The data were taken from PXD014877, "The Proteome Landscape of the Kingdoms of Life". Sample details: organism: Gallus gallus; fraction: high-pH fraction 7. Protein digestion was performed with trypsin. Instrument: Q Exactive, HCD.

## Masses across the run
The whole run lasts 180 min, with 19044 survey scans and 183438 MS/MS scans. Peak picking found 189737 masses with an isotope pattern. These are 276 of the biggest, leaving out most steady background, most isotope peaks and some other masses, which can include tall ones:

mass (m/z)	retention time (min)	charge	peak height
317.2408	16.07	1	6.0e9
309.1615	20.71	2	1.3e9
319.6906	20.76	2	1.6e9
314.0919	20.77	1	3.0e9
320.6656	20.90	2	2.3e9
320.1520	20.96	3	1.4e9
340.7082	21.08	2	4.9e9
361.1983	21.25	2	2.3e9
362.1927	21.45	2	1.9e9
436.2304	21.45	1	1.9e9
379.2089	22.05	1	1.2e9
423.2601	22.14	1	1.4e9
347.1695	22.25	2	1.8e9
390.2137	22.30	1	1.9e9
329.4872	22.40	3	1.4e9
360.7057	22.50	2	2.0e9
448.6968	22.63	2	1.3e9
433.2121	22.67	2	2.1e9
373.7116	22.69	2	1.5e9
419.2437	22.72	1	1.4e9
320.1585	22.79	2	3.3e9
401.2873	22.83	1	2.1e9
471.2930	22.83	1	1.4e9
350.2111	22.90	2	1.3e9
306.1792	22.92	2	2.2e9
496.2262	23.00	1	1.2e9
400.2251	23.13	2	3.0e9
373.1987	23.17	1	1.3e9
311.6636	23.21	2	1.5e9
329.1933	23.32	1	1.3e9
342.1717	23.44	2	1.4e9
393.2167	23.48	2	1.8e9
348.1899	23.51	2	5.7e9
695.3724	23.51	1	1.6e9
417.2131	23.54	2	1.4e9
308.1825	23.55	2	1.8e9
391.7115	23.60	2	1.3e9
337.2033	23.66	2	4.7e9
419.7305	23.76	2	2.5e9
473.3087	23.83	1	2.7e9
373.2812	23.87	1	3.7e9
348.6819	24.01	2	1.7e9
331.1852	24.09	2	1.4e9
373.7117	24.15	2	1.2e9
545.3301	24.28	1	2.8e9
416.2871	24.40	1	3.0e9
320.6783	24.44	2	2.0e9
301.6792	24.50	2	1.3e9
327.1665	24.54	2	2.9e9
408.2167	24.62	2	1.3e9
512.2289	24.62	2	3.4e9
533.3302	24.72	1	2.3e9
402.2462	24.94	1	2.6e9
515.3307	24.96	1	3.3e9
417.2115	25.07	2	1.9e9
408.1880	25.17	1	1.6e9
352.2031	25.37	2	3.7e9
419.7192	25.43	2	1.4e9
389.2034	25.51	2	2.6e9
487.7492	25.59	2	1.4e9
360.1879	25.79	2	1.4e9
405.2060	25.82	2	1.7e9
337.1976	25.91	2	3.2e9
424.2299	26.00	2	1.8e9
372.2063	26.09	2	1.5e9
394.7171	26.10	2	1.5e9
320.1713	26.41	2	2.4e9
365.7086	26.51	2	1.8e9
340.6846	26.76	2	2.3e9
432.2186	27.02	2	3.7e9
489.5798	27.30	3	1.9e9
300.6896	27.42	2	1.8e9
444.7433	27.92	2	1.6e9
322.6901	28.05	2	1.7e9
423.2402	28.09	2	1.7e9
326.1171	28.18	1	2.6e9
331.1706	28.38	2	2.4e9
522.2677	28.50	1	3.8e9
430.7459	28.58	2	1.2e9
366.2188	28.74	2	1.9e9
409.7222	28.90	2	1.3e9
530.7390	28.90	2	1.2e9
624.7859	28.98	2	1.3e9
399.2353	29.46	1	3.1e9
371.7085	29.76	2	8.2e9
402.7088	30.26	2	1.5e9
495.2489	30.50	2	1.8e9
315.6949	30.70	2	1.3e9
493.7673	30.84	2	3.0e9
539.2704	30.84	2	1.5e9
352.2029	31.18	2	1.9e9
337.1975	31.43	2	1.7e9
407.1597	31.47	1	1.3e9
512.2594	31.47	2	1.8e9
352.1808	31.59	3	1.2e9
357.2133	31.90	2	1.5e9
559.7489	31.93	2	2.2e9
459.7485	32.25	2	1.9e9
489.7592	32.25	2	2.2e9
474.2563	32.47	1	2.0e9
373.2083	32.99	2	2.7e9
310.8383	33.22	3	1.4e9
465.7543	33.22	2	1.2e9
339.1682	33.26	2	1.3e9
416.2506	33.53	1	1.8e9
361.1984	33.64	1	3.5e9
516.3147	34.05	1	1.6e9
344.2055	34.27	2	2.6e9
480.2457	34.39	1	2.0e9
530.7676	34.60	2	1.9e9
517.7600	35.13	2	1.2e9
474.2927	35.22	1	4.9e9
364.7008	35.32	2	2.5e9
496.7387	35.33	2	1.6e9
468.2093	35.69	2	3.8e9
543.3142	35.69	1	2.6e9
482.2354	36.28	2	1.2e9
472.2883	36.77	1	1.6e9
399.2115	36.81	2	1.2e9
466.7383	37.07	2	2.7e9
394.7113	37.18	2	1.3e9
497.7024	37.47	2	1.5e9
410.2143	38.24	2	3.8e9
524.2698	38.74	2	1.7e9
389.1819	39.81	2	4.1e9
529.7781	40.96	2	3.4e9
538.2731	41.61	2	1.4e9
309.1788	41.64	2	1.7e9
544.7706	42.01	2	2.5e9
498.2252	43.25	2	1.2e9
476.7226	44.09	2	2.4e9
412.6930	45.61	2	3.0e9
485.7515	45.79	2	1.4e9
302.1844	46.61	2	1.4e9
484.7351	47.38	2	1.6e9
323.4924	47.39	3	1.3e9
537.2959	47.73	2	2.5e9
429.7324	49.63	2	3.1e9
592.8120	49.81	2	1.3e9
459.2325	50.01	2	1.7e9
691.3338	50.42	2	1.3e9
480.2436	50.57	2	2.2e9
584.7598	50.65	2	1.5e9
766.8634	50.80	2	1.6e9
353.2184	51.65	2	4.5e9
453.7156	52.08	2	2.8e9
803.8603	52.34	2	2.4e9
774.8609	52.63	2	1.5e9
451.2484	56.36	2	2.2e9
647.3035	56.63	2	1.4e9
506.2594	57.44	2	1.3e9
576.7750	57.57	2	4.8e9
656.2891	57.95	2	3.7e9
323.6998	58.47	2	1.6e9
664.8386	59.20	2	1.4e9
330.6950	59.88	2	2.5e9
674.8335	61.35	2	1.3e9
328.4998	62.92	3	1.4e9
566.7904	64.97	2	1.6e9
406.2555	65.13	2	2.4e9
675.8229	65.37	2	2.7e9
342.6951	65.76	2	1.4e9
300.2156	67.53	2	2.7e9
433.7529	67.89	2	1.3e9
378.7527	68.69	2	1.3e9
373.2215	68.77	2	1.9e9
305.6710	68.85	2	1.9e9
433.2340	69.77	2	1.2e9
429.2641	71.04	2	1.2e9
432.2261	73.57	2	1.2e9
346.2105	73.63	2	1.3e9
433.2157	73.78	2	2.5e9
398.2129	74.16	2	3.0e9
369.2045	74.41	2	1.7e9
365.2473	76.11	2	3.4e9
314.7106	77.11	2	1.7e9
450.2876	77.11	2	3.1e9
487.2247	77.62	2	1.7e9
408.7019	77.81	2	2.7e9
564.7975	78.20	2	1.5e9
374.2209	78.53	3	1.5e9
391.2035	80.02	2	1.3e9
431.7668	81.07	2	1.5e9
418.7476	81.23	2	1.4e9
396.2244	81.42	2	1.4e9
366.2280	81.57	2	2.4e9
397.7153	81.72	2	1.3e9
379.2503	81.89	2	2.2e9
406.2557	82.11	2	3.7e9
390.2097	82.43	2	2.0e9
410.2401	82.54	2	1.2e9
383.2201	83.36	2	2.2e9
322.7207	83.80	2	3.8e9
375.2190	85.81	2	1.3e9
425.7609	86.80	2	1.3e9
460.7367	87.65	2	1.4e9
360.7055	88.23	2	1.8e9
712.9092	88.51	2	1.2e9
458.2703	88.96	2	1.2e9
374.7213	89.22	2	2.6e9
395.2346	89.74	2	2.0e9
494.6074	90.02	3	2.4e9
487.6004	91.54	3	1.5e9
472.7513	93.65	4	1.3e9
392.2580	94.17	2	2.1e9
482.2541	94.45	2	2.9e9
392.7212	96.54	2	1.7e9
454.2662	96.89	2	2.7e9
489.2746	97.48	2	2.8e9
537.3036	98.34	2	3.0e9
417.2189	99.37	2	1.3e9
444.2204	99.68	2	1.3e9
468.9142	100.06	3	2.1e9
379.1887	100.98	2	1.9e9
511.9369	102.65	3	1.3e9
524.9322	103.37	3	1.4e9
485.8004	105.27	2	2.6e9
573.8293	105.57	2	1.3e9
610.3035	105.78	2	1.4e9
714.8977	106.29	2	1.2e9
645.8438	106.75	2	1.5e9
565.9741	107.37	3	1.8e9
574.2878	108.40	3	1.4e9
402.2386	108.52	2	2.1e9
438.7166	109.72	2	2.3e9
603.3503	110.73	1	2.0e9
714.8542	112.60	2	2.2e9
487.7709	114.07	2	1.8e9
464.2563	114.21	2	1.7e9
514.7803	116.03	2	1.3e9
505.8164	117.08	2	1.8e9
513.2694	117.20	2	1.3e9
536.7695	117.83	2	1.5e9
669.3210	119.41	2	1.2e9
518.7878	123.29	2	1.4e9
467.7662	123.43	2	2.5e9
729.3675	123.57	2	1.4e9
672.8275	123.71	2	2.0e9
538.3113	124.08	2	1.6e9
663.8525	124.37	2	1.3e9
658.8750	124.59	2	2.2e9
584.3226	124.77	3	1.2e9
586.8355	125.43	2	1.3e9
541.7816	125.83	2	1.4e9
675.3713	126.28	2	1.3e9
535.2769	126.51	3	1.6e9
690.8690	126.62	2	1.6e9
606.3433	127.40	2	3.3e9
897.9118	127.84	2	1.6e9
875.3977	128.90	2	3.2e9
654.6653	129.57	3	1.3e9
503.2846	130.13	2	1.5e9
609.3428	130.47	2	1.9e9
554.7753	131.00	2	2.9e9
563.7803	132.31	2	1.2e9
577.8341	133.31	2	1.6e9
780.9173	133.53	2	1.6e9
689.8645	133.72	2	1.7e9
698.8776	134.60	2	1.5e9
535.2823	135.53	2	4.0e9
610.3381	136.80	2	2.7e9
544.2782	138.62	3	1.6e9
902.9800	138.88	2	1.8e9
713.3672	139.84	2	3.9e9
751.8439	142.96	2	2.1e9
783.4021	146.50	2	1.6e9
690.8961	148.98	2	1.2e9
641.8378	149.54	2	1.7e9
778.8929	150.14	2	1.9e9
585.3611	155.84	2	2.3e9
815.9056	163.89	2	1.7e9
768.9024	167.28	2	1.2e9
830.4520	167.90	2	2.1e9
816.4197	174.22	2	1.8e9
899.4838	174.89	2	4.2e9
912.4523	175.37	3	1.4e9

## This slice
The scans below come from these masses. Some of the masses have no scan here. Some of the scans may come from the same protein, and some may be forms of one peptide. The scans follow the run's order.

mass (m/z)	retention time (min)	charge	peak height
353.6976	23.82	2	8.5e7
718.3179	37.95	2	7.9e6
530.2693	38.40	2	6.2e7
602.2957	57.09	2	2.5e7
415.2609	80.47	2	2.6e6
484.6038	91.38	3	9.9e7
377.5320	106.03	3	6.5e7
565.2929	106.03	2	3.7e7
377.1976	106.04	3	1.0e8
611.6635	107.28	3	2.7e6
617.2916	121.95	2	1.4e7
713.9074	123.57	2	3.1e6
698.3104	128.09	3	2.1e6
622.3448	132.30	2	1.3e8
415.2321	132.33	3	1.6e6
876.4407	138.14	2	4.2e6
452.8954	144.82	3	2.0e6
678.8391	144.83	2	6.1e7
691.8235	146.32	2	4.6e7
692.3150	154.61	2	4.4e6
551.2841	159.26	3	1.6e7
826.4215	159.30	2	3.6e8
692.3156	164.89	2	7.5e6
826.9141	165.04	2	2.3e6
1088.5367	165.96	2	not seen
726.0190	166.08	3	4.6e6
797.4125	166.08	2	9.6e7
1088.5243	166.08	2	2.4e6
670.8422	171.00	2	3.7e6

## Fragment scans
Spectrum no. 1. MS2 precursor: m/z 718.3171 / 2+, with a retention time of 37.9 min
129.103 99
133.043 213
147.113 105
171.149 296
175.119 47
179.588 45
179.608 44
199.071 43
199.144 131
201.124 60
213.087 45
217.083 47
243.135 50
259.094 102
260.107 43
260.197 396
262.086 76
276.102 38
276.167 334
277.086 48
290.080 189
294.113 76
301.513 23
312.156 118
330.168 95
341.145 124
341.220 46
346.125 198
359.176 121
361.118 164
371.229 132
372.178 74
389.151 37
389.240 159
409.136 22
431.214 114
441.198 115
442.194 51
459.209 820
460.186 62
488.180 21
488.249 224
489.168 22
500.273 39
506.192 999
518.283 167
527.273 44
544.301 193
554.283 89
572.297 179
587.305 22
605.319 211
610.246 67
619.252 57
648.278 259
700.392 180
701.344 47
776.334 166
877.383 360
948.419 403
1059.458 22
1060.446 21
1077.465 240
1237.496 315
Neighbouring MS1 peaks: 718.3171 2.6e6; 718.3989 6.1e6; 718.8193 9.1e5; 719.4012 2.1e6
Best hit: VVC[Carbamidomethyl]EATQC[Carbamidomethyl]PDTR (prob. 99%)
Peaks accounted for:
y8 948.419
y7 877.383
y2 276.167
y10 1237.496
a2 171.149
y5 648.278
y9 1077.465
y4 488.249
imm C(cam) 133.043
y6 776.334
int C[Carbamidomethyl]EA 361.118
b2 199.144
b3 359.176
y10-H2O 2+ 610.246
int VC[Carbamidomethyl]EA 460.186
y10 2+ 619.252
y1 175.119
int VC[Carbamidomethyl]E 389.151
y9-H2O 1059.458
y9-NH3 1060.446

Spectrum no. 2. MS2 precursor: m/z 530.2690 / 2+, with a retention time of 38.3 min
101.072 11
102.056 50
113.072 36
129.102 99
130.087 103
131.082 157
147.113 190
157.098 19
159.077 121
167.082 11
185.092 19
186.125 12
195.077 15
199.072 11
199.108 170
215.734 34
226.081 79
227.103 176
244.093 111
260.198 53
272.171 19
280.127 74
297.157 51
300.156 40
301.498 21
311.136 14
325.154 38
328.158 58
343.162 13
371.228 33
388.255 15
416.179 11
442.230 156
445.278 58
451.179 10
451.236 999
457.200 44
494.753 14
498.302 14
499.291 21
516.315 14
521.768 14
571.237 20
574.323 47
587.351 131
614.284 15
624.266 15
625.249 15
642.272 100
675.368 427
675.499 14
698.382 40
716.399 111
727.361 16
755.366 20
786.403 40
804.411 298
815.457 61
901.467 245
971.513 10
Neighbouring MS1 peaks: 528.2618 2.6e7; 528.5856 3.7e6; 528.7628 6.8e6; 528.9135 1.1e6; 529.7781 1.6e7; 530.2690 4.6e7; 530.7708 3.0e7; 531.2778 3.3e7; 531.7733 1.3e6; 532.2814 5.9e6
Best hit: ASPETENALK (prob. 99%)
Peaks accounted for:
y8 2+ 451.236
y6 675.368
y7 804.411
y8 901.467
y1 147.113
int PE 227.103
int PE-CO 199.108
a2 131.082
y8-H2O 2+ 442.230
b2 159.077
int EN 244.093
y1-NH3 130.087
int PETENA 642.272
y1-H2O 129.102
int EN-H2O 226.081
y4 445.278
y2 260.198
imm E 102.056
y5 574.323
y7-H2O 786.403
int PETEN 571.237
int SP-CO 157.098
int SP 185.092
y9 2+ 494.753
int SP-H2O 167.082
int TENA 416.179

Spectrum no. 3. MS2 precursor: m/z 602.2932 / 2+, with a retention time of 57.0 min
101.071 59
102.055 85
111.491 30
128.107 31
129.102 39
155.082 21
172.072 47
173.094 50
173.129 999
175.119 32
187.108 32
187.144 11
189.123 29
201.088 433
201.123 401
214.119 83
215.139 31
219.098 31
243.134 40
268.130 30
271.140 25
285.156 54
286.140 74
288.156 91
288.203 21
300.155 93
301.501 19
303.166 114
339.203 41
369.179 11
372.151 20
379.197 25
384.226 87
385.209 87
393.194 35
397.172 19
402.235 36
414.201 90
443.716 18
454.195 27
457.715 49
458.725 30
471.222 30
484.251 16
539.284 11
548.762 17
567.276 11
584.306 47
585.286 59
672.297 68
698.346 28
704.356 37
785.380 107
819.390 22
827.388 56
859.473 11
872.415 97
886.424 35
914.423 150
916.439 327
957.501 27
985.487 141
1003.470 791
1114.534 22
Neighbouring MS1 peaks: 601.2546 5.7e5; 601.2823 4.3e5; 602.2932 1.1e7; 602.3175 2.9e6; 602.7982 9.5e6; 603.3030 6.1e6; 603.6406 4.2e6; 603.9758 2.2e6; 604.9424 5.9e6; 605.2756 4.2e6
Best hit: TVSPDRSELEA (prob. 95%)
Peaks accounted for:
a2 173.129
y9 1003.470
y2-H2O 201.088
b2 201.123
y8 916.439
b9 985.487
b8 872.415
b3 288.156
b4 385.209
imm E 102.055
int EL 243.134
y6 704.356
int VS 187.108
int EL-CO 215.139
y2 219.098
y8 2+ 458.725
int PDRSEL 698.346
a9 957.501
y7 819.390
b10 1114.534
b10-H2O 2+ 548.762
b9-H2O 2+ 484.251

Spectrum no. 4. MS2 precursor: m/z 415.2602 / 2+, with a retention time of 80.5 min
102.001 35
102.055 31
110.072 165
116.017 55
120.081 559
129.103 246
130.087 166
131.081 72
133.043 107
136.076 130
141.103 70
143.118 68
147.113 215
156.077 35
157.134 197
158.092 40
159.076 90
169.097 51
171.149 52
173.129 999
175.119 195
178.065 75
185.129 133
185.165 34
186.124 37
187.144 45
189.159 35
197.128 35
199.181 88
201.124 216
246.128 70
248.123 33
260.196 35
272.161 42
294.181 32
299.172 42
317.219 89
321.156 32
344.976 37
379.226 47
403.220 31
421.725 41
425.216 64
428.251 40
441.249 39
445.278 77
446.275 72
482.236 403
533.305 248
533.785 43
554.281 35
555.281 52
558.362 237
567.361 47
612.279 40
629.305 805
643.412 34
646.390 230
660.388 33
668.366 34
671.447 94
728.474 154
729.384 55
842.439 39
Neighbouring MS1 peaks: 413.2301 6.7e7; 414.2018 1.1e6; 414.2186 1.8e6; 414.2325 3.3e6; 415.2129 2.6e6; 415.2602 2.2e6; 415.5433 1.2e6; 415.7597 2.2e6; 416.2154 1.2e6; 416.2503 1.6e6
Best hit: TGIIQGLK (prob. 99%)
Peaks accounted for:
y1-H2O 129.103
y5 558.362
y1 147.113
y1-NH3 130.087
y7 728.474
y6 671.447
b2 159.076
y3 317.219
y4 445.278
a2 131.081
b3 272.161
y4-NH3 428.251
y2 260.196

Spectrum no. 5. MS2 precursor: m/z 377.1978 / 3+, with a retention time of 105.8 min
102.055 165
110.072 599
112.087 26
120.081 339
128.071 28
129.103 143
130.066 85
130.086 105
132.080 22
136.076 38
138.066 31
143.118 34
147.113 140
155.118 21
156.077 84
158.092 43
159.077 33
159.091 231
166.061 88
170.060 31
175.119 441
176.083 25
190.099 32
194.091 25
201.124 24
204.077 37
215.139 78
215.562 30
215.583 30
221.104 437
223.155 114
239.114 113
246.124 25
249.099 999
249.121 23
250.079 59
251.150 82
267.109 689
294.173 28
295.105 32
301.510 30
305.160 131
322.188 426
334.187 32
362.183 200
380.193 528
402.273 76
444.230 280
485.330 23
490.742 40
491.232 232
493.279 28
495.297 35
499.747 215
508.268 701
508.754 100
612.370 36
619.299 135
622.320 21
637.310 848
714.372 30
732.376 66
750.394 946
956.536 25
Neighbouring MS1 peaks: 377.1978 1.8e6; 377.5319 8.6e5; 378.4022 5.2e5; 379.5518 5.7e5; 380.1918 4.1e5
Best hit: IEHIEWFR (prob. 99%)
Peaks accounted for:
int EH-H2O 249.099
y5 750.394
y4 637.310
y3 508.268
int EH 267.109
imm H 110.072
b3 380.193
y1 175.119
y2 322.188
imm F 120.081
y6 2+ 444.230
imm W 159.091
y7-H2O 2+ 499.747
b3-H2O 362.183
imm E 102.055
y4-H2O 619.299
y2-NH3 305.160
int HI-CO 223.155
int EH-CO 239.114
y7 2+ 508.754
int HI 251.150
a2 215.139
y1-NH3 158.092
b4 493.279
imm R-NH3 112.087
y3-NH3 2+ 246.124
b5 622.320

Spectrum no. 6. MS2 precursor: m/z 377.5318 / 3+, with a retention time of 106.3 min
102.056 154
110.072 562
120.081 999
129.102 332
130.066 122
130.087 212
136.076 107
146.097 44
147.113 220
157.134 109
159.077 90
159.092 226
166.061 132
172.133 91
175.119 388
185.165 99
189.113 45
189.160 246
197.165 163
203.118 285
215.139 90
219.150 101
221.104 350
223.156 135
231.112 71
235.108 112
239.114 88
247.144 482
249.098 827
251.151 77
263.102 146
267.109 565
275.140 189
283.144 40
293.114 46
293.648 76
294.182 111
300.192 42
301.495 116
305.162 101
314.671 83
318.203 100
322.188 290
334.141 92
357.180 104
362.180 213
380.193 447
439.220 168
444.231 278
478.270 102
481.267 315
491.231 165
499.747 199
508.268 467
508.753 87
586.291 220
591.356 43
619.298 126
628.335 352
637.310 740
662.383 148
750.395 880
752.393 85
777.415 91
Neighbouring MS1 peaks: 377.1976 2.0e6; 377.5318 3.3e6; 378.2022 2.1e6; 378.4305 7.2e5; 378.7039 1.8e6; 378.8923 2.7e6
Best hit: IEHIEWFR picked at isotope +1 (prob. 99%)
Peaks accounted for:
imm F 120.081
y5 750.395
int EH-H2O 249.098
y4 637.310
int EH 267.109
imm H 110.072
b4 2+ 247.144
y3 508.268
b3 380.193
y1 175.119
y2 322.188
y6 2+ 444.231
imm W 159.092
b3-H2O 362.180
y7-H2O 2+ 499.747
imm E 102.056
int HI-CO 223.156
y4-H2O 619.298
y2-NH3 305.162
a2 215.139
int EH-CO 239.114
y7 2+ 508.753
int HI 251.151

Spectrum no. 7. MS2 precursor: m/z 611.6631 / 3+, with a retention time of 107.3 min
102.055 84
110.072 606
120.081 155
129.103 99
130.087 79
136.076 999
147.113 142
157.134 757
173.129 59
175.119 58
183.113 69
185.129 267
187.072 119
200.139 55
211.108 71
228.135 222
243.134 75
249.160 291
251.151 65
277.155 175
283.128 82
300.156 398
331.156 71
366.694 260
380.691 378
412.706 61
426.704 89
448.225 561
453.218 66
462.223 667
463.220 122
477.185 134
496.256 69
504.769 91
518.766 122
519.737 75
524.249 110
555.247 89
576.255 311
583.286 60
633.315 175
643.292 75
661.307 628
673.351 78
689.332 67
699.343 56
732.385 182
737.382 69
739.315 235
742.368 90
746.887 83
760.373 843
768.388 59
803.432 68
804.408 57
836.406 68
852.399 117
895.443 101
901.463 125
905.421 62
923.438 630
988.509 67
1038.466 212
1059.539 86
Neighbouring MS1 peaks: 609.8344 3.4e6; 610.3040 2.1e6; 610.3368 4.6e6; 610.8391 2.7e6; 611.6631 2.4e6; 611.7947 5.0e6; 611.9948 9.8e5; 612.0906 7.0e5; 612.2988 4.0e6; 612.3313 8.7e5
Best hit: LNIFTK[Carbamidomethyl]ASPETENALK (prob. 40%)
Peaks accounted for:
b2 228.135
imm F 120.081
y1 147.113
y8 901.463
y1-H2O 129.103
y10 1059.539
imm E 102.055
y13 2+ 746.887
y1-NH3 130.087
y12 2+ 673.351
b2-NH3 211.108
y14 2+ 803.432
y9 988.509
y7 804.408
a2 200.139

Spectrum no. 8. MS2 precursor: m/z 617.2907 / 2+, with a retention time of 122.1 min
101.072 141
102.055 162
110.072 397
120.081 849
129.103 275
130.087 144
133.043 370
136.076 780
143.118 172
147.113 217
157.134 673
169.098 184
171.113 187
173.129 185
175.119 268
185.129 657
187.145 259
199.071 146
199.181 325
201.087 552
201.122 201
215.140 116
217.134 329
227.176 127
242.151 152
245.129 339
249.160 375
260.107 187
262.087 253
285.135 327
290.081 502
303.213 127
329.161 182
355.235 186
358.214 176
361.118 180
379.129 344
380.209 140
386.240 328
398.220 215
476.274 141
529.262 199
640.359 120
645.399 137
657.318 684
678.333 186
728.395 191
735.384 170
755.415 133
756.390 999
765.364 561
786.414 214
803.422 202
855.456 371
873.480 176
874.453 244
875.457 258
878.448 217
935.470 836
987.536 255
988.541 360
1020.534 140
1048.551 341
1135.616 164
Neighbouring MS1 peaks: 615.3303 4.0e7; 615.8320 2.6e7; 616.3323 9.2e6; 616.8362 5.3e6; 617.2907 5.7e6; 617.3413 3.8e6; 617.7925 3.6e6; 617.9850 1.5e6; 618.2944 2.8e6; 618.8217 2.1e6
Best hit: HFIMQVVC[Carbamidomethyl]EA (prob. 99%)
Peaks accounted for:
b6 756.390
imm F 120.081
b5 657.318
y2-H2O 201.087
imm H 110.072
b7 855.456
imm C(cam) 133.043
y3 379.129
b2 285.135
b3 398.220
b4 529.262
a6 728.395
b5 2+ 329.161
y3-H2O 361.118
imm E 102.055
imm Q 101.072
b3-H2O 380.209

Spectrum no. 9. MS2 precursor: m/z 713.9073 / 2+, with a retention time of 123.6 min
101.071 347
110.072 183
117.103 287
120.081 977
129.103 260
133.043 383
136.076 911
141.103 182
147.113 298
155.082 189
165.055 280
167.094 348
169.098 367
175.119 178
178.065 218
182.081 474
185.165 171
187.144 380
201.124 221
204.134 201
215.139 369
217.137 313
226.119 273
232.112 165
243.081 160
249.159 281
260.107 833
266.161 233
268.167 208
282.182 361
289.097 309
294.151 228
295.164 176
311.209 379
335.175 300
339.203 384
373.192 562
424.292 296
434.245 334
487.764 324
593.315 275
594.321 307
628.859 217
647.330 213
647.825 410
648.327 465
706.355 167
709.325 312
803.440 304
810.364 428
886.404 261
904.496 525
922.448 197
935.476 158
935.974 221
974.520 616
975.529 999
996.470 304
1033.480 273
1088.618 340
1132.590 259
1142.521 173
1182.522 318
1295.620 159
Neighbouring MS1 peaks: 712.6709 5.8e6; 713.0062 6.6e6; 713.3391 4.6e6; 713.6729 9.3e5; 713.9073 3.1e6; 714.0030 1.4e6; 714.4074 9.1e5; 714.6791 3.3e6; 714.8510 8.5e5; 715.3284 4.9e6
Best hit: LGPALAC[Carbamidomethyl]GNTIVLK (prob. 45%); IGPALAC[Carbamidomethyl]GNTIVLK (prob. 45%)
The sequence fits with Ile and with Leu.
Peaks accounted for, taking the likeliest candidate:
y9 975.529
y8 904.496
b4 339.203
imm C(cam) 133.043
a4 311.209
y10 1088.618
y1 147.113
y1-H2O 129.103
y12 2+ 628.859
b3 268.167

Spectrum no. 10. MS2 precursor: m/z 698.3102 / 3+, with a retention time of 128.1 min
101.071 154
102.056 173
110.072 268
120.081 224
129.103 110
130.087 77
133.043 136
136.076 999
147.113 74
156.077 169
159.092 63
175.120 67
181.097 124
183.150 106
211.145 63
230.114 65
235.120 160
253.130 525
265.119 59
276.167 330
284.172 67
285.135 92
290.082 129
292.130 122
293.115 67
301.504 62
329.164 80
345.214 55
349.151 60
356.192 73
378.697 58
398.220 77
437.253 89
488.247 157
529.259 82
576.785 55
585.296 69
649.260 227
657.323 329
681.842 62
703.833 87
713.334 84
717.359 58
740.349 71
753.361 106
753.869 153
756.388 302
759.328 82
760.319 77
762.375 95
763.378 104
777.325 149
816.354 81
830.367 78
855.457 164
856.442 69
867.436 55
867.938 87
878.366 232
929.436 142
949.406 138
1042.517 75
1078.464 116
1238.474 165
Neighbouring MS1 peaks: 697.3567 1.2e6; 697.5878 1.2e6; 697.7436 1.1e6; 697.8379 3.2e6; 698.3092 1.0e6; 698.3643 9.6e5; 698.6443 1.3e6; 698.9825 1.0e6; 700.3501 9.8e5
Relative to scan 1, this peptide measures about 657.29 Da heavier. Shared peaks include scan 1's y1, y2 and y4.
Best hit: HFIMQVVC[Carbamidomethyl]EATQ[Deamidated]C[Carbamidomethyl]PDTR (prob. 98%)
Peaks accounted for:
y2 276.167
b5 657.323
b6 756.388
imm H 110.072
y7 878.366
imm F 120.081
imm E 102.056
y10 1238.474
b7 855.457
y4 488.247
imm Q 101.071
y6 777.325
y8 949.406
imm C(cam) 133.043
b2 285.135
b4 529.259
b5 2+ 329.164
b3 398.220
y1 175.120
b6 2+ 378.697

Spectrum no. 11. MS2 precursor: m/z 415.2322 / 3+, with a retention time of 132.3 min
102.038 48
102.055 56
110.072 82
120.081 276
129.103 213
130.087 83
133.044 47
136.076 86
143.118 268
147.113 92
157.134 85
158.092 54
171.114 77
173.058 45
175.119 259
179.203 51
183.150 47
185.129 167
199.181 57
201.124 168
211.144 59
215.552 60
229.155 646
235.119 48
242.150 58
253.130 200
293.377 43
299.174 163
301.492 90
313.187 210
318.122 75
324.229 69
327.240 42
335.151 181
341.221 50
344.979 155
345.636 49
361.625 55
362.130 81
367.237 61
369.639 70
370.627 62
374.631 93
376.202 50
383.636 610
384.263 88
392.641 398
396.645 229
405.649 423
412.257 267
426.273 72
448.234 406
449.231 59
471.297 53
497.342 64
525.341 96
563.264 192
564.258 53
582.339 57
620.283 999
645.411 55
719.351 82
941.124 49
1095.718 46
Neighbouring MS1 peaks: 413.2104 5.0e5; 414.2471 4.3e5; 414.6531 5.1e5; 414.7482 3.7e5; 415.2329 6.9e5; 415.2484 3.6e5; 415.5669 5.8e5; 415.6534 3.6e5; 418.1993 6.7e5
Best hit: LAAVGLVGDLC[Carbamidomethyl]R (prob. 98%)
Peaks accounted for:
y5 620.283
y3 448.234
b5 412.257
y1 175.119
y4 563.264
y2 335.151
b2 185.129
int AAVG 299.174
b6 525.341
a5 384.263
a2 157.134
y6 719.351
y2-NH3 318.122
a6 497.342
int AAV 242.150
y1-NH3 158.092
int AVGL 341.221
imm C(cam) 133.044

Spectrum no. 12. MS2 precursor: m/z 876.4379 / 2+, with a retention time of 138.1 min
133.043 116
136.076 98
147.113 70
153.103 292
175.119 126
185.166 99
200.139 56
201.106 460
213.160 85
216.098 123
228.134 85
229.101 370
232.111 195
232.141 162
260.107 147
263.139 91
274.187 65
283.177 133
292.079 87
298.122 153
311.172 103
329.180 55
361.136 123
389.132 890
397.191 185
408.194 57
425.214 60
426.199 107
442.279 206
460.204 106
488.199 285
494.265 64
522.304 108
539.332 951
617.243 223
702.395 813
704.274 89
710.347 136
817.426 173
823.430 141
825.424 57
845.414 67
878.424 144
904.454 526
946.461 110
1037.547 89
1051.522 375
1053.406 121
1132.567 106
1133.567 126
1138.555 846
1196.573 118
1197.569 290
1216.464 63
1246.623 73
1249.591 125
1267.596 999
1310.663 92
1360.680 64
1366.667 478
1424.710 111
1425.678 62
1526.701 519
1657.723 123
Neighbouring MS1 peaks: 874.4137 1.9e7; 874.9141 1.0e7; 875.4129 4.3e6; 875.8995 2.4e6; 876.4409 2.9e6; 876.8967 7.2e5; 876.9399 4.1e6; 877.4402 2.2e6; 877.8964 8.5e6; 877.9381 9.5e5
Best hit: GGTINIC[Carbamidomethyl]NVISEM[Oxidation]TVK (prob. 90%)
Peaks accounted for:
y7 823.430
y6 710.347
y10-CH4SO isotope 1133.567
b3 216.098
y10 1196.573
imm C(cam) 133.043
b5-NH3 426.199
y10-CH4SO 1132.567
b4-H2O 311.172
y1 147.113
y4 494.265
b5-H2O 425.214
b4 329.180

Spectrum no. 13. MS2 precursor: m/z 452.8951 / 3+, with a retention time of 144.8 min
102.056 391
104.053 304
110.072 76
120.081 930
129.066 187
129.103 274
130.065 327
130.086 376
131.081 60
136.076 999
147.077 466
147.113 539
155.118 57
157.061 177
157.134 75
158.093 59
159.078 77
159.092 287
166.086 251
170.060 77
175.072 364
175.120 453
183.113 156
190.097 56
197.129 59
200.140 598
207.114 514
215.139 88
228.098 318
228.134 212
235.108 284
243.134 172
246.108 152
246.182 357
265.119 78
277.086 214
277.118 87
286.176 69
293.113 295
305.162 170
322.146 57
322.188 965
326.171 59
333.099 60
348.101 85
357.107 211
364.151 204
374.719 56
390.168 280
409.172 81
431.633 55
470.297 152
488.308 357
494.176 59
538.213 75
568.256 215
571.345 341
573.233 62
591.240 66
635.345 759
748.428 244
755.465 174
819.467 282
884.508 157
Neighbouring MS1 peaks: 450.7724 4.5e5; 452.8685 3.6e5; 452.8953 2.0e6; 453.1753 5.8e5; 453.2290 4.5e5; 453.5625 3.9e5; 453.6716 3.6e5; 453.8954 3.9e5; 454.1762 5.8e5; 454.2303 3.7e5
Best hit: SSAYEALM[Oxidation]EIVK (prob. 99%)
Peaks accounted for:
imm Y 136.076
y5 635.345
y1 147.113
a2 147.077
imm E 102.056
y1-NH3 130.086
b2 175.072
y2 246.182
y4 488.308
y5-CH4SO 571.345
b3-H2O 228.098
imm M 104.053
y7 819.467
int LM[Oxidation]E 390.168
y1-H2O 129.103
y6 748.428
int AYE 364.151
b2-H2O 157.061
y7-CH4SO 755.465
y8-CH4SO 884.508
b3 246.108
y4-H2O 470.297
b4 409.172
b5 538.213
b6-H2O 591.240
y6 2+ 374.719

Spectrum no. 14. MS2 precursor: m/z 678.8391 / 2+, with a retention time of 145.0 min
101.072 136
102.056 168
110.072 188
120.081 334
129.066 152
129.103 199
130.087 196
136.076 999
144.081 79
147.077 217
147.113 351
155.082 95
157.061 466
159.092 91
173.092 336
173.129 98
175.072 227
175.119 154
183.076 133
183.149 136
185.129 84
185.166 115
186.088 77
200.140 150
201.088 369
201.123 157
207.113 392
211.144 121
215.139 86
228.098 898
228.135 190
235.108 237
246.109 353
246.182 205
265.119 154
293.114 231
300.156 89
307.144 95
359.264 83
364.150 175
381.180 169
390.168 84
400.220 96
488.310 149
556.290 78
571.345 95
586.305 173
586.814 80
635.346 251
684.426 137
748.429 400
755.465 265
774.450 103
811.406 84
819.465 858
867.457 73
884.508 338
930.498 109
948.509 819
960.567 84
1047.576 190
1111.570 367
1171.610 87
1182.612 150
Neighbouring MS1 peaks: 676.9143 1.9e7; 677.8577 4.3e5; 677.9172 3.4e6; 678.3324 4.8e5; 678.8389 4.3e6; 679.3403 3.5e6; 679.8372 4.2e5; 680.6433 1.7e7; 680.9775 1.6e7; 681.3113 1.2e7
The same neutral mass as scan 13, in a different charge state and at about the same time. The peaks in common include scan 13's b2, b3, y1, y2, y4, y5, y6 and y7.
Best hit: SSAYEALM[Oxidation]EIVK (prob. 99%)
Peaks accounted for:
imm Y 136.076
b3-H2O 228.098
y7 819.465
y8 948.509
b2-H2O 157.061
y6 748.429
int AY-CO 207.113
int EA 201.088
y9 1111.570
b3 246.109
y1 147.113
y8-CH4SO 884.508
int EA-CO 173.092
y7-CH4SO 755.465
y5 635.346
int AY 235.108
int YE 293.114
b2 175.072
a2 147.077
y2 246.182
y1-H2O 129.103
y1-NH3 130.087
y9-CH4SO 1047.576
int AYE 364.150
imm E 102.056
int YE-CO 265.119
y10 1182.612
y4 488.310
y6-CH4SO 684.426
int EA-H2O 183.076
y8-H2O 930.498
y5-CH4SO 571.345
int LM[Oxidation]E 390.168
int AL 185.129
y3 359.264
y9 2+ 556.290

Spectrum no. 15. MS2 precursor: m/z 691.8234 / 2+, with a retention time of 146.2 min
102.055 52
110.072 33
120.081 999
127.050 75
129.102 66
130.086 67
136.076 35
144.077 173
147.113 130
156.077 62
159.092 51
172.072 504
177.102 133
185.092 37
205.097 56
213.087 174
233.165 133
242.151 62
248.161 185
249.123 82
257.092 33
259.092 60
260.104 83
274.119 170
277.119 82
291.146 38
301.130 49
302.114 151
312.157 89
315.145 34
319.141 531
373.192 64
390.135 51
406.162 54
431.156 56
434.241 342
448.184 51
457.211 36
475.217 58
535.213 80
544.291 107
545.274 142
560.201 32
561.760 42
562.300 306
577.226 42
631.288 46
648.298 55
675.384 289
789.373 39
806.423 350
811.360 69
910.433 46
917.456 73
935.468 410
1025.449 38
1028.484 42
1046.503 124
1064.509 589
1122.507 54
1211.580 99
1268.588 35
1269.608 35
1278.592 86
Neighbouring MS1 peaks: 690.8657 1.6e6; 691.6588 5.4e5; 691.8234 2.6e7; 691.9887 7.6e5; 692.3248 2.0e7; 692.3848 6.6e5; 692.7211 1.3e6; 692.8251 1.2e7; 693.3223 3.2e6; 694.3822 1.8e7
Best hit: NGFEEMIQWTK (prob. 99%)
Peaks accounted for:
imm F 120.081
y8 1064.509
b3 319.141
b2 172.072
y7 935.468
y6 806.423
y3 434.241
y4 562.300
y5 675.384
y2 248.161
a2 144.077
b3-NH3 302.114
y4-NH3 545.274
int GF-CO 177.102
y1 147.113
y8-H2O 1046.503
y4-H2O 544.291
y9 1211.580
int FE-CO 249.123
int FE 277.119
y7-H2O 917.456
y1-NH3 130.086
y1-H2O 129.102
int MIQ 373.192
int IQ 242.151
int EE 259.092
b4-NH3 431.156
int GF 205.097
int FEE 406.162
imm E 102.055
int EEM 390.135
imm W 159.092
b4 448.184
b3-H2O 301.130
b5 577.226
a3 291.146
int QW 315.145
b5-NH3 560.201

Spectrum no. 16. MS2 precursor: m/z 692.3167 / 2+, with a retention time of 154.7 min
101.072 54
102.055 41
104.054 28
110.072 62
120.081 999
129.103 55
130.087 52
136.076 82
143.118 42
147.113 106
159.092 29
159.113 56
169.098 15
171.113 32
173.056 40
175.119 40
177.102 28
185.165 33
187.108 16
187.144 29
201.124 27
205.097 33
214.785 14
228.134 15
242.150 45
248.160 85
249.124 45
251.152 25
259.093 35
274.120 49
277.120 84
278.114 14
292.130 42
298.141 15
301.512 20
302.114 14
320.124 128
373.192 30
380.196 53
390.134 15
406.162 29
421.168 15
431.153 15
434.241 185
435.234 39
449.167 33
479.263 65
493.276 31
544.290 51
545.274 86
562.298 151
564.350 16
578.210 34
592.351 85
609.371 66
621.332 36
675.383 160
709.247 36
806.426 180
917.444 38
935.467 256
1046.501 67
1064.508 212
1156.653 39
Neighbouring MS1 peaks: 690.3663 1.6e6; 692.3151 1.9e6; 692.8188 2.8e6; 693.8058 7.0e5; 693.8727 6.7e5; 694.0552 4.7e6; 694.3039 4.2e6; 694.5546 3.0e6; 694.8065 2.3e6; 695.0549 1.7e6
Against scan 15, this peptide measures about 0.99 Da heavier. Shared peaks include scan 15's y1, y2, y3, y4, y5, y6, y7 and y8. Moved by the same mass: that scan's b2 to 173.056, b3 to 320.124, b4 to 449.167, b5 to 578.210.
Best hit: N[Deamidated]GFEEMIQWTK (prob. 99%)
Peaks accounted for:
imm F 120.081
y7 935.467
y8 1064.508
y3 434.241
y6 806.426
y5 675.383
y4 562.298
b3 320.124
y1 147.113
y4-NH3 545.274
y2 248.160
int FE 277.120
y8-H2O 1046.501
y1-H2O 129.103
imm Q 101.072
y1-NH3 130.087
y4-H2O 544.290
int IQ 242.150
int FE-CO 249.124
a3 292.130
imm E 102.055
b2 173.056
b6 709.247
int EE 259.093
b5 578.210
int GF 205.097
b4 449.167
int MIQ 373.192
imm W 159.092
int FEE 406.162
int GF-CO 177.102
imm M 104.054
b4-H2O 431.153
int EEM 390.134
b3-H2O 302.114

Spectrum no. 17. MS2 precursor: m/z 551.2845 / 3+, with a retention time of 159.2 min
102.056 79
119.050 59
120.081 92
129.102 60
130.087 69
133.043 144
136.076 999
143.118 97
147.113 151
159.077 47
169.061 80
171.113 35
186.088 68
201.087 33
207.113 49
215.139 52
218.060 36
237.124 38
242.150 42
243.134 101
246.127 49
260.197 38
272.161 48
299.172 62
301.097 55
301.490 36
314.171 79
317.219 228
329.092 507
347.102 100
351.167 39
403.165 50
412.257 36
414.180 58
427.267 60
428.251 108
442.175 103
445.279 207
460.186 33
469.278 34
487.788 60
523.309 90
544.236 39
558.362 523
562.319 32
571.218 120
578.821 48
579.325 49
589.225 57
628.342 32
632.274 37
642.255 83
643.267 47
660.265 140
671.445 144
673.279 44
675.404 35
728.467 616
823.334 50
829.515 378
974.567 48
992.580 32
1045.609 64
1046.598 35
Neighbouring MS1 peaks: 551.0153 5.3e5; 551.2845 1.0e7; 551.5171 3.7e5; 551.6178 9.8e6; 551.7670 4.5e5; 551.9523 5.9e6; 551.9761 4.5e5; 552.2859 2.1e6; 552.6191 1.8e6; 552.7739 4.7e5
Compared with scan 4, the neutral mass is about 822.33 Da heavier. The peaks in common include that scan's y1, y2, y3, y4, y5, y6 and y7.
Best hit: EGC[Carbamidomethyl]LEAYTGIIQGLK (prob. 99%)
Peaks accounted for:
imm Y 136.076
y7 728.467
y5 558.362
b3-H2O 329.092
y8 829.515
y3 317.219
y4 445.279
y1 147.113
imm C(cam) 133.043
y6 671.445
b6 660.265
b5-H2O 571.218
y4-NH3 428.251
b4-H2O 442.175
int LE 243.134
b3 347.102
int GI-CO 143.118
y10-H2O 2+ 523.309
b6-H2O 642.255
b2-H2O 169.061
int LEA 314.171
a1 102.056
y1-NH3 130.087
int QG 186.088
y10-H2O 1045.609
int IQG 299.172
y1-H2O 129.102
y4-H2O 427.267
y9-H2O 2+ 487.788
b5 589.225
int LE-CO 215.139
b7 823.334
int C[Carbamidomethyl]LE 403.165
y9-H2O 974.567
int TGI 272.161
a2 159.077
int IQ 242.150
y2 260.197
a6 632.274
int GIIQ 412.257
int GC[Carbamidomethyl] 218.060
int GI 171.113
y10-NH3 1046.598
b4 460.186
int EA 201.087
y9 992.580

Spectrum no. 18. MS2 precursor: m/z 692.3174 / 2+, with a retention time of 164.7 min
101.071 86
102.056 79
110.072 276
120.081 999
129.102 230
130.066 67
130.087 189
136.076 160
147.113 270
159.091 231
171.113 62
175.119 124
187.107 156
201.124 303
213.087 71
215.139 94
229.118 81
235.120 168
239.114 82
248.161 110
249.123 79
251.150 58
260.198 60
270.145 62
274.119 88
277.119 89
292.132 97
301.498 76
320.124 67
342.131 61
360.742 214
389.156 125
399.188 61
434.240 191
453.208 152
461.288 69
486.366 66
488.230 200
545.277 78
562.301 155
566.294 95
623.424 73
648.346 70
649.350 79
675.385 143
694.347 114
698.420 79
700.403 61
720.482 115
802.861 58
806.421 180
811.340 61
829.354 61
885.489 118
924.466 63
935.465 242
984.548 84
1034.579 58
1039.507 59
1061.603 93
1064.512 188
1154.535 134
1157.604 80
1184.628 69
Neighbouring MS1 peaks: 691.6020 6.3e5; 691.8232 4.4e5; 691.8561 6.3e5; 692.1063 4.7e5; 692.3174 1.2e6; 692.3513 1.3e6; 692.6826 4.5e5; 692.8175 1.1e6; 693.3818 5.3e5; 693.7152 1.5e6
Same precursor as scan 16, but 10 min later. Shared peaks include scan 16's y1, y2, y3, y4, y5, y6, y7 and y8.
Best hit: N[Deamidated]GFEEMIQWTK (prob. 98%)
Peaks accounted for:
imm F 120.081
y1 147.113
y7 935.465
imm W 159.091
y1-H2O 129.102
y3 434.240
y1-NH3 130.087
y8 1064.512
y6 806.421
y4 562.301
y5 675.385
y2 248.161
a3 292.132
imm Q 101.071
imm E 102.056
y4-NH3 545.277
b3 320.124

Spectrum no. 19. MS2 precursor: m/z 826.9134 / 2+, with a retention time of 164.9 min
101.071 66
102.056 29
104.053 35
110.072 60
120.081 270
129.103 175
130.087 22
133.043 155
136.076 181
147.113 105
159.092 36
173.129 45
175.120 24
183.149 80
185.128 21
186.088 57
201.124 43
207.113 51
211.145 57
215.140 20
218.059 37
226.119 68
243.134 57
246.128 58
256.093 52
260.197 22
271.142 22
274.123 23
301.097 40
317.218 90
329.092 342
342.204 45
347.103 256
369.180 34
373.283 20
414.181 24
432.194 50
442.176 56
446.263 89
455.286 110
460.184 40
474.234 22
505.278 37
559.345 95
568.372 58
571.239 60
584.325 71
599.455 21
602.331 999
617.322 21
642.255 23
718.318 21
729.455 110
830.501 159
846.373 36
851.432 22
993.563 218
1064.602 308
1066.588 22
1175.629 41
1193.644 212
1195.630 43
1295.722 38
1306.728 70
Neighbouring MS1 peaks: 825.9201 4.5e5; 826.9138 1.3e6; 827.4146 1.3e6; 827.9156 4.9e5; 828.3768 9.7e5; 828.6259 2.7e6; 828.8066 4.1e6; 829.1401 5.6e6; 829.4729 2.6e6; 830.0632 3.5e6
Against scan 17, this peptide measures about 0.98 Da heavier. The peaks in common include that scan's b3, b4, y1, y2 and y3. Shifted by that mass: scan 17's y4 to 446.263, y5 to 559.345, y7 to 729.455, y8 to 830.501, y9 to 993.563.
Best hit: EGC[Carbamidomethyl]LEAYTGIIQ[Deamidated]GLK (prob. 99%)
Peaks accounted for:
b3-H2O 329.092
y10 1064.602
b3 347.103
y9 993.563
y11 1193.644
imm Y 136.076
y1-H2O 129.103
y8 830.501
imm C(cam) 133.043
y7 729.455
y1 147.113
y5 559.345
y3 317.218
y4 446.263
y12 1306.728
int C[Carbamidomethyl]L-CO 246.128
int LE 243.134
b4-H2O 442.176
a4 432.194
y11-H2O 1175.629
b4 460.184
int GC[Carbamidomethyl] 218.059
a1 102.056
int C[Carbamidomethyl]L 274.123
b6-H2O 642.255
y2 260.197
y1-NH3 130.087
int LE-CO 215.140

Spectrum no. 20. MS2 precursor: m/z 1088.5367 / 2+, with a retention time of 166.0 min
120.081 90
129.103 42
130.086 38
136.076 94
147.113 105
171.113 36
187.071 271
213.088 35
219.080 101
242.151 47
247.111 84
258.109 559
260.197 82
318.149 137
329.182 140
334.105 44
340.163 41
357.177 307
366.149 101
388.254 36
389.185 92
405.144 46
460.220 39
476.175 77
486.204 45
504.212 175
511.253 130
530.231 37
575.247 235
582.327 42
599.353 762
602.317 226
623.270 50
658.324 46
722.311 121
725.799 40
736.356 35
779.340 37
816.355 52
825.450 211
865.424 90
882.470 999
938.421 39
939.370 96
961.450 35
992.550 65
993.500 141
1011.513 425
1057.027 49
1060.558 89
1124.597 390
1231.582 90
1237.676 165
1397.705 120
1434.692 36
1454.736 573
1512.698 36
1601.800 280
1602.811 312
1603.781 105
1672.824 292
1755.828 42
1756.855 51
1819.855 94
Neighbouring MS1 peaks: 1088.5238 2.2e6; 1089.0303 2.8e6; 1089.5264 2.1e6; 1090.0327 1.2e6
Best hit: DAAVM[Oxidation]AFGC[Carbamidomethyl]ILEGPEPNQLK (prob. 90%)
Peaks accounted for:
y8 882.470
y5 599.353
y13 1454.736
b3 258.109
y9 1011.513
y10 1124.597
y14 isotope 1602.811
b4 357.177
y15 1672.824
y14 1601.800
b2 187.071
b6 575.247
y7 825.450
b5 504.212
y11 1237.676
y9-H2O 993.500
a4 329.182
int AVM[Oxidation] 318.149
b6-CH4SO 511.253
b7 722.311
y12 1397.705
y1 147.113
int M[Oxidation]A 219.080
int M[Oxidation]AF 366.149
b9 939.370
y16 1819.855
int AAVM[Oxidation] 389.185
imm F 120.081
int VM[Oxidation] 247.111
y2 260.197
int QL 242.151
b7-CH4SO 658.324
b5-H2O 486.204
y5-NH3 582.327
y1-H2O 129.103
int PNQ 340.163
y1-NH3 130.086
b8 779.340
int AV 171.113
y3 388.254

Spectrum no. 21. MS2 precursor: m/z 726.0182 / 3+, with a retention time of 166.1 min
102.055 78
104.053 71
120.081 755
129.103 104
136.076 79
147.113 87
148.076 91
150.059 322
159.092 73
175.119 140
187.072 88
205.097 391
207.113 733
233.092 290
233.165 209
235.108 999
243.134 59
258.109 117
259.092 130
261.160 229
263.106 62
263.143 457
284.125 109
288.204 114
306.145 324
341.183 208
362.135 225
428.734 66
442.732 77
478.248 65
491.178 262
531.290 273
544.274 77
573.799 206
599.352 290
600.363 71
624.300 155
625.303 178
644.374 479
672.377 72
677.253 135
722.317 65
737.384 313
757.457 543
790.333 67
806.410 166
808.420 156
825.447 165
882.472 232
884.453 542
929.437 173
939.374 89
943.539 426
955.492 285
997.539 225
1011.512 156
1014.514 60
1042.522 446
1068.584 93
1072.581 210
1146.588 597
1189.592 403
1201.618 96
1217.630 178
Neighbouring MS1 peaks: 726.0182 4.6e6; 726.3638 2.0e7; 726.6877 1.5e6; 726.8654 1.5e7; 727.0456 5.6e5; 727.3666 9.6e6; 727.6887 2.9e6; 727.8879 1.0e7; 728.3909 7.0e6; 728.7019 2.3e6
Same neutral mass as scan 20, at another charge and at about the same time. Recurring here: scan 20's b3, b7, b9, y1, y5, y7, y8 and y9.
Best hit: DAAVM[Oxidation]AFGC[Carbamidomethyl]ILEGPEPNQLK (prob. 90%)
Peaks accounted for:
imm F 120.081
y5 599.352
y8 882.472
y7 825.447
y9 1011.512
y7-NH3 808.420
b3 258.109
y1-H2O 129.103
b9 939.374
b2 187.072
y1 147.113
imm E 102.055
imm M 104.053
b7 722.317

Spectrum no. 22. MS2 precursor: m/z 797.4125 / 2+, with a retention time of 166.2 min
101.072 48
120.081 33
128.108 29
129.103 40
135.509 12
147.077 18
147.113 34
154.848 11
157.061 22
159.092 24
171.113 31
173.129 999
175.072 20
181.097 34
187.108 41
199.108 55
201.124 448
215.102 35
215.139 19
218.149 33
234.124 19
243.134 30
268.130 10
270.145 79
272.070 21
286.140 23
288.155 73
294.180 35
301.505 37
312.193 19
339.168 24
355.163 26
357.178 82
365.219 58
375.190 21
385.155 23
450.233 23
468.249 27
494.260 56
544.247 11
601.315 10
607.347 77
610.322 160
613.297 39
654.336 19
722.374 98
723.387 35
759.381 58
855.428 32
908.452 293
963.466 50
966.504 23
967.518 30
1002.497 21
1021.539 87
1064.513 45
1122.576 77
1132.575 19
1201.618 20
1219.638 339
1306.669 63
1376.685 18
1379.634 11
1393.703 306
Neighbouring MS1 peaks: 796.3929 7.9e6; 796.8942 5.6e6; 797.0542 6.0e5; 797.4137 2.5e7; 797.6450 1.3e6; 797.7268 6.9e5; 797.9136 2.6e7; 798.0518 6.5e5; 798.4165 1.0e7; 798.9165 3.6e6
Best hit: TVSSPTIWDLEFAK (prob. 99%)
Peaks accounted for:
a2 173.129
b2 201.124
y10 1219.638
y12 1393.703
y7 908.452
y10 2+ 610.322
y6 722.374
y8 1021.539
b4-H2O 357.178
b3-H2O 270.145
y5 607.347
y9 1122.576
b3 288.155
y11 1306.669
y3 365.219
y4 494.260
int PT 199.108
int VS 187.108
y1-H2O 129.103
int PTIWD 613.297
int PTI-H2O 294.180
int PT-H2O 181.097
y1 147.113
imm F 120.081
y2 218.149
int PT-CO 171.113
int LE 243.134
imm W 159.092
int SPT 286.140
int SS-H2O 157.061
b4 375.190
y10-H2O 1201.618
int SS 175.072
int PTI 312.193
int TI 215.139
b12 1376.685
int SS-CO 147.077
y10-H2O 2+ 601.315
int SPT-H2O 268.130

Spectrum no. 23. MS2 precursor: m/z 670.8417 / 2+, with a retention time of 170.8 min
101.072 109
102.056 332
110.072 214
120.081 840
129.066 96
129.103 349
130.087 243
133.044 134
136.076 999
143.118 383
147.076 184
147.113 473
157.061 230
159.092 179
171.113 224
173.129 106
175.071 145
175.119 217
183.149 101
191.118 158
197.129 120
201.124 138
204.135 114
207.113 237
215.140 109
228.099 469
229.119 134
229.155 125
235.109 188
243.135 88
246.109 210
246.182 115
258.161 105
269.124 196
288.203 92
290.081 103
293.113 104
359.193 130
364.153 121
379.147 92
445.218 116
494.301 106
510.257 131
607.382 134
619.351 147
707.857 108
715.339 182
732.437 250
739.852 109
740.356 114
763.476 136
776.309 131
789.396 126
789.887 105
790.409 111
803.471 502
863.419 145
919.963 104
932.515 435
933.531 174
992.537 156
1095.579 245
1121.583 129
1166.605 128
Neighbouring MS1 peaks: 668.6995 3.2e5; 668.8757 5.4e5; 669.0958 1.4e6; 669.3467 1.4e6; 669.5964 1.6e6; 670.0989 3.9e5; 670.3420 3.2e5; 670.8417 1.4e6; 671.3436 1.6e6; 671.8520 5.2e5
Against scan 13, the neutral mass is about 15.99 Da lighter. The peaks in common include that scan's b2, b3, y1 and y2. Moved by the same mass: scan 13's y5 to 619.351, y6 to 732.437, y7 to 803.471.
Best hit: SSAYEALMEIVK (prob. 99%)
Peaks accounted for:
imm Y 136.076
y7 803.471
y1 147.113
b3-H2O 228.099
y8 932.515
y1-H2O 129.103
imm E 102.056
y6 732.437
y9 1095.579
y1-NH3 130.087
b2-H2O 157.061
b3 246.109
a2 147.076
y5 619.351
b2 175.071
y2-NH3 229.155
int AYE 364.153
y2 246.182

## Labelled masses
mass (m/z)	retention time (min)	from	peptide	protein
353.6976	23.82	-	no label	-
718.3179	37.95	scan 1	VVC[Carbamidomethyl]EATQC[Carbamidomethyl]PDTR	KPNB1
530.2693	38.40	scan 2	ASPETENALK	MRPS31
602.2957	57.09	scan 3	TVSPDRSELEA	KPNB1
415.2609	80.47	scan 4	TGIIQGLK	KPNB1
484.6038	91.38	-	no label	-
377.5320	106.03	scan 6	IEHIEWFR picked at isotope +1	MRPS31
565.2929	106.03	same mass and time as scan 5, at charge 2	IEHIEWFR	MRPS31
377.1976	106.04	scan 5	IEHIEWFR	MRPS31
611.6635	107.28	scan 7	LNIFTK[Carbamidomethyl]ASPETENALK (only a guess)	MRPS31, if the peptide is right
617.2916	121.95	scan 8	HFIMQVVC[Carbamidomethyl]EA	KPNB1
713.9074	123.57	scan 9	LGPALAC[Carbamidomethyl]GNTIVLK (I or L uncertain)	Aldehyde dehydrogenase domain-containing protein (A0ABY9BDW3)
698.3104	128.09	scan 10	HFIMQVVC[Carbamidomethyl]EATQ[Deamidated]C[Carbamidomethyl]PDTR	KPNB1
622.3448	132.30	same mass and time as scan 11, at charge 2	LAAVGLVGDLC[Carbamidomethyl]R	KPNB1
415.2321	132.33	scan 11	LAAVGLVGDLC[Carbamidomethyl]R	KPNB1
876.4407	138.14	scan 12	GGTINIC[Carbamidomethyl]NVISEM[Oxidation]TVK	MRPS31
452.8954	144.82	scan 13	SSAYEALM[Oxidation]EIVK	KPNB1
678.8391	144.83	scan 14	SSAYEALM[Oxidation]EIVK	KPNB1
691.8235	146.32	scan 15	NGFEEMIQWTK	MRPS31
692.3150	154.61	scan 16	N[Deamidated]GFEEMIQWTK	MRPS31
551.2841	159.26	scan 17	EGC[Carbamidomethyl]LEAYTGIIQGLK	KPNB1
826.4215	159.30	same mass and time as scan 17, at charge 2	EGC[Carbamidomethyl]LEAYTGIIQGLK	KPNB1
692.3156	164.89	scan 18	N[Deamidated]GFEEMIQWTK	MRPS31
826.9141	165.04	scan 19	EGC[Carbamidomethyl]LEAYTGIIQ[Deamidated]GLK	KPNB1
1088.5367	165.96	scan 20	DAAVM[Oxidation]AFGC[Carbamidomethyl]ILEGPEPNQLK	KPNB1
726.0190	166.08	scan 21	DAAVM[Oxidation]AFGC[Carbamidomethyl]ILEGPEPNQLK	KPNB1
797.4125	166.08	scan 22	TVSSPTIWDLEFAK	MRPS31
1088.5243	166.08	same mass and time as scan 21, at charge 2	DAAVM[Oxidation]AFGC[Carbamidomethyl]ILEGPEPNQLK	KPNB1
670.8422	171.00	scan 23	SSAYEALMEIVK	KPNB1

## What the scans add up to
- Scans 1, 3, 4, 8, 10, 11, 13, 14, 17, 19, 20, 21 and 23: 9 peptides of Karyopherin subunit beta 1 (KPNB1, A0A8V0ZYK5). These scans cover residues 10-20, 216-232, 384-403, 526-537, 668-679 and 763-777 of its 877 residues.
- Scans 2, 5, 6, 12, 15, 16, 18 and 22: 5 peptides of Small ribosomal subunit protein mS31 (MRPS31, A0A8V0XHK5). These scans cover residues 167-182, 235-258, 270-280 and 343-350 of its 363 residues. Scan 7 may belong here too.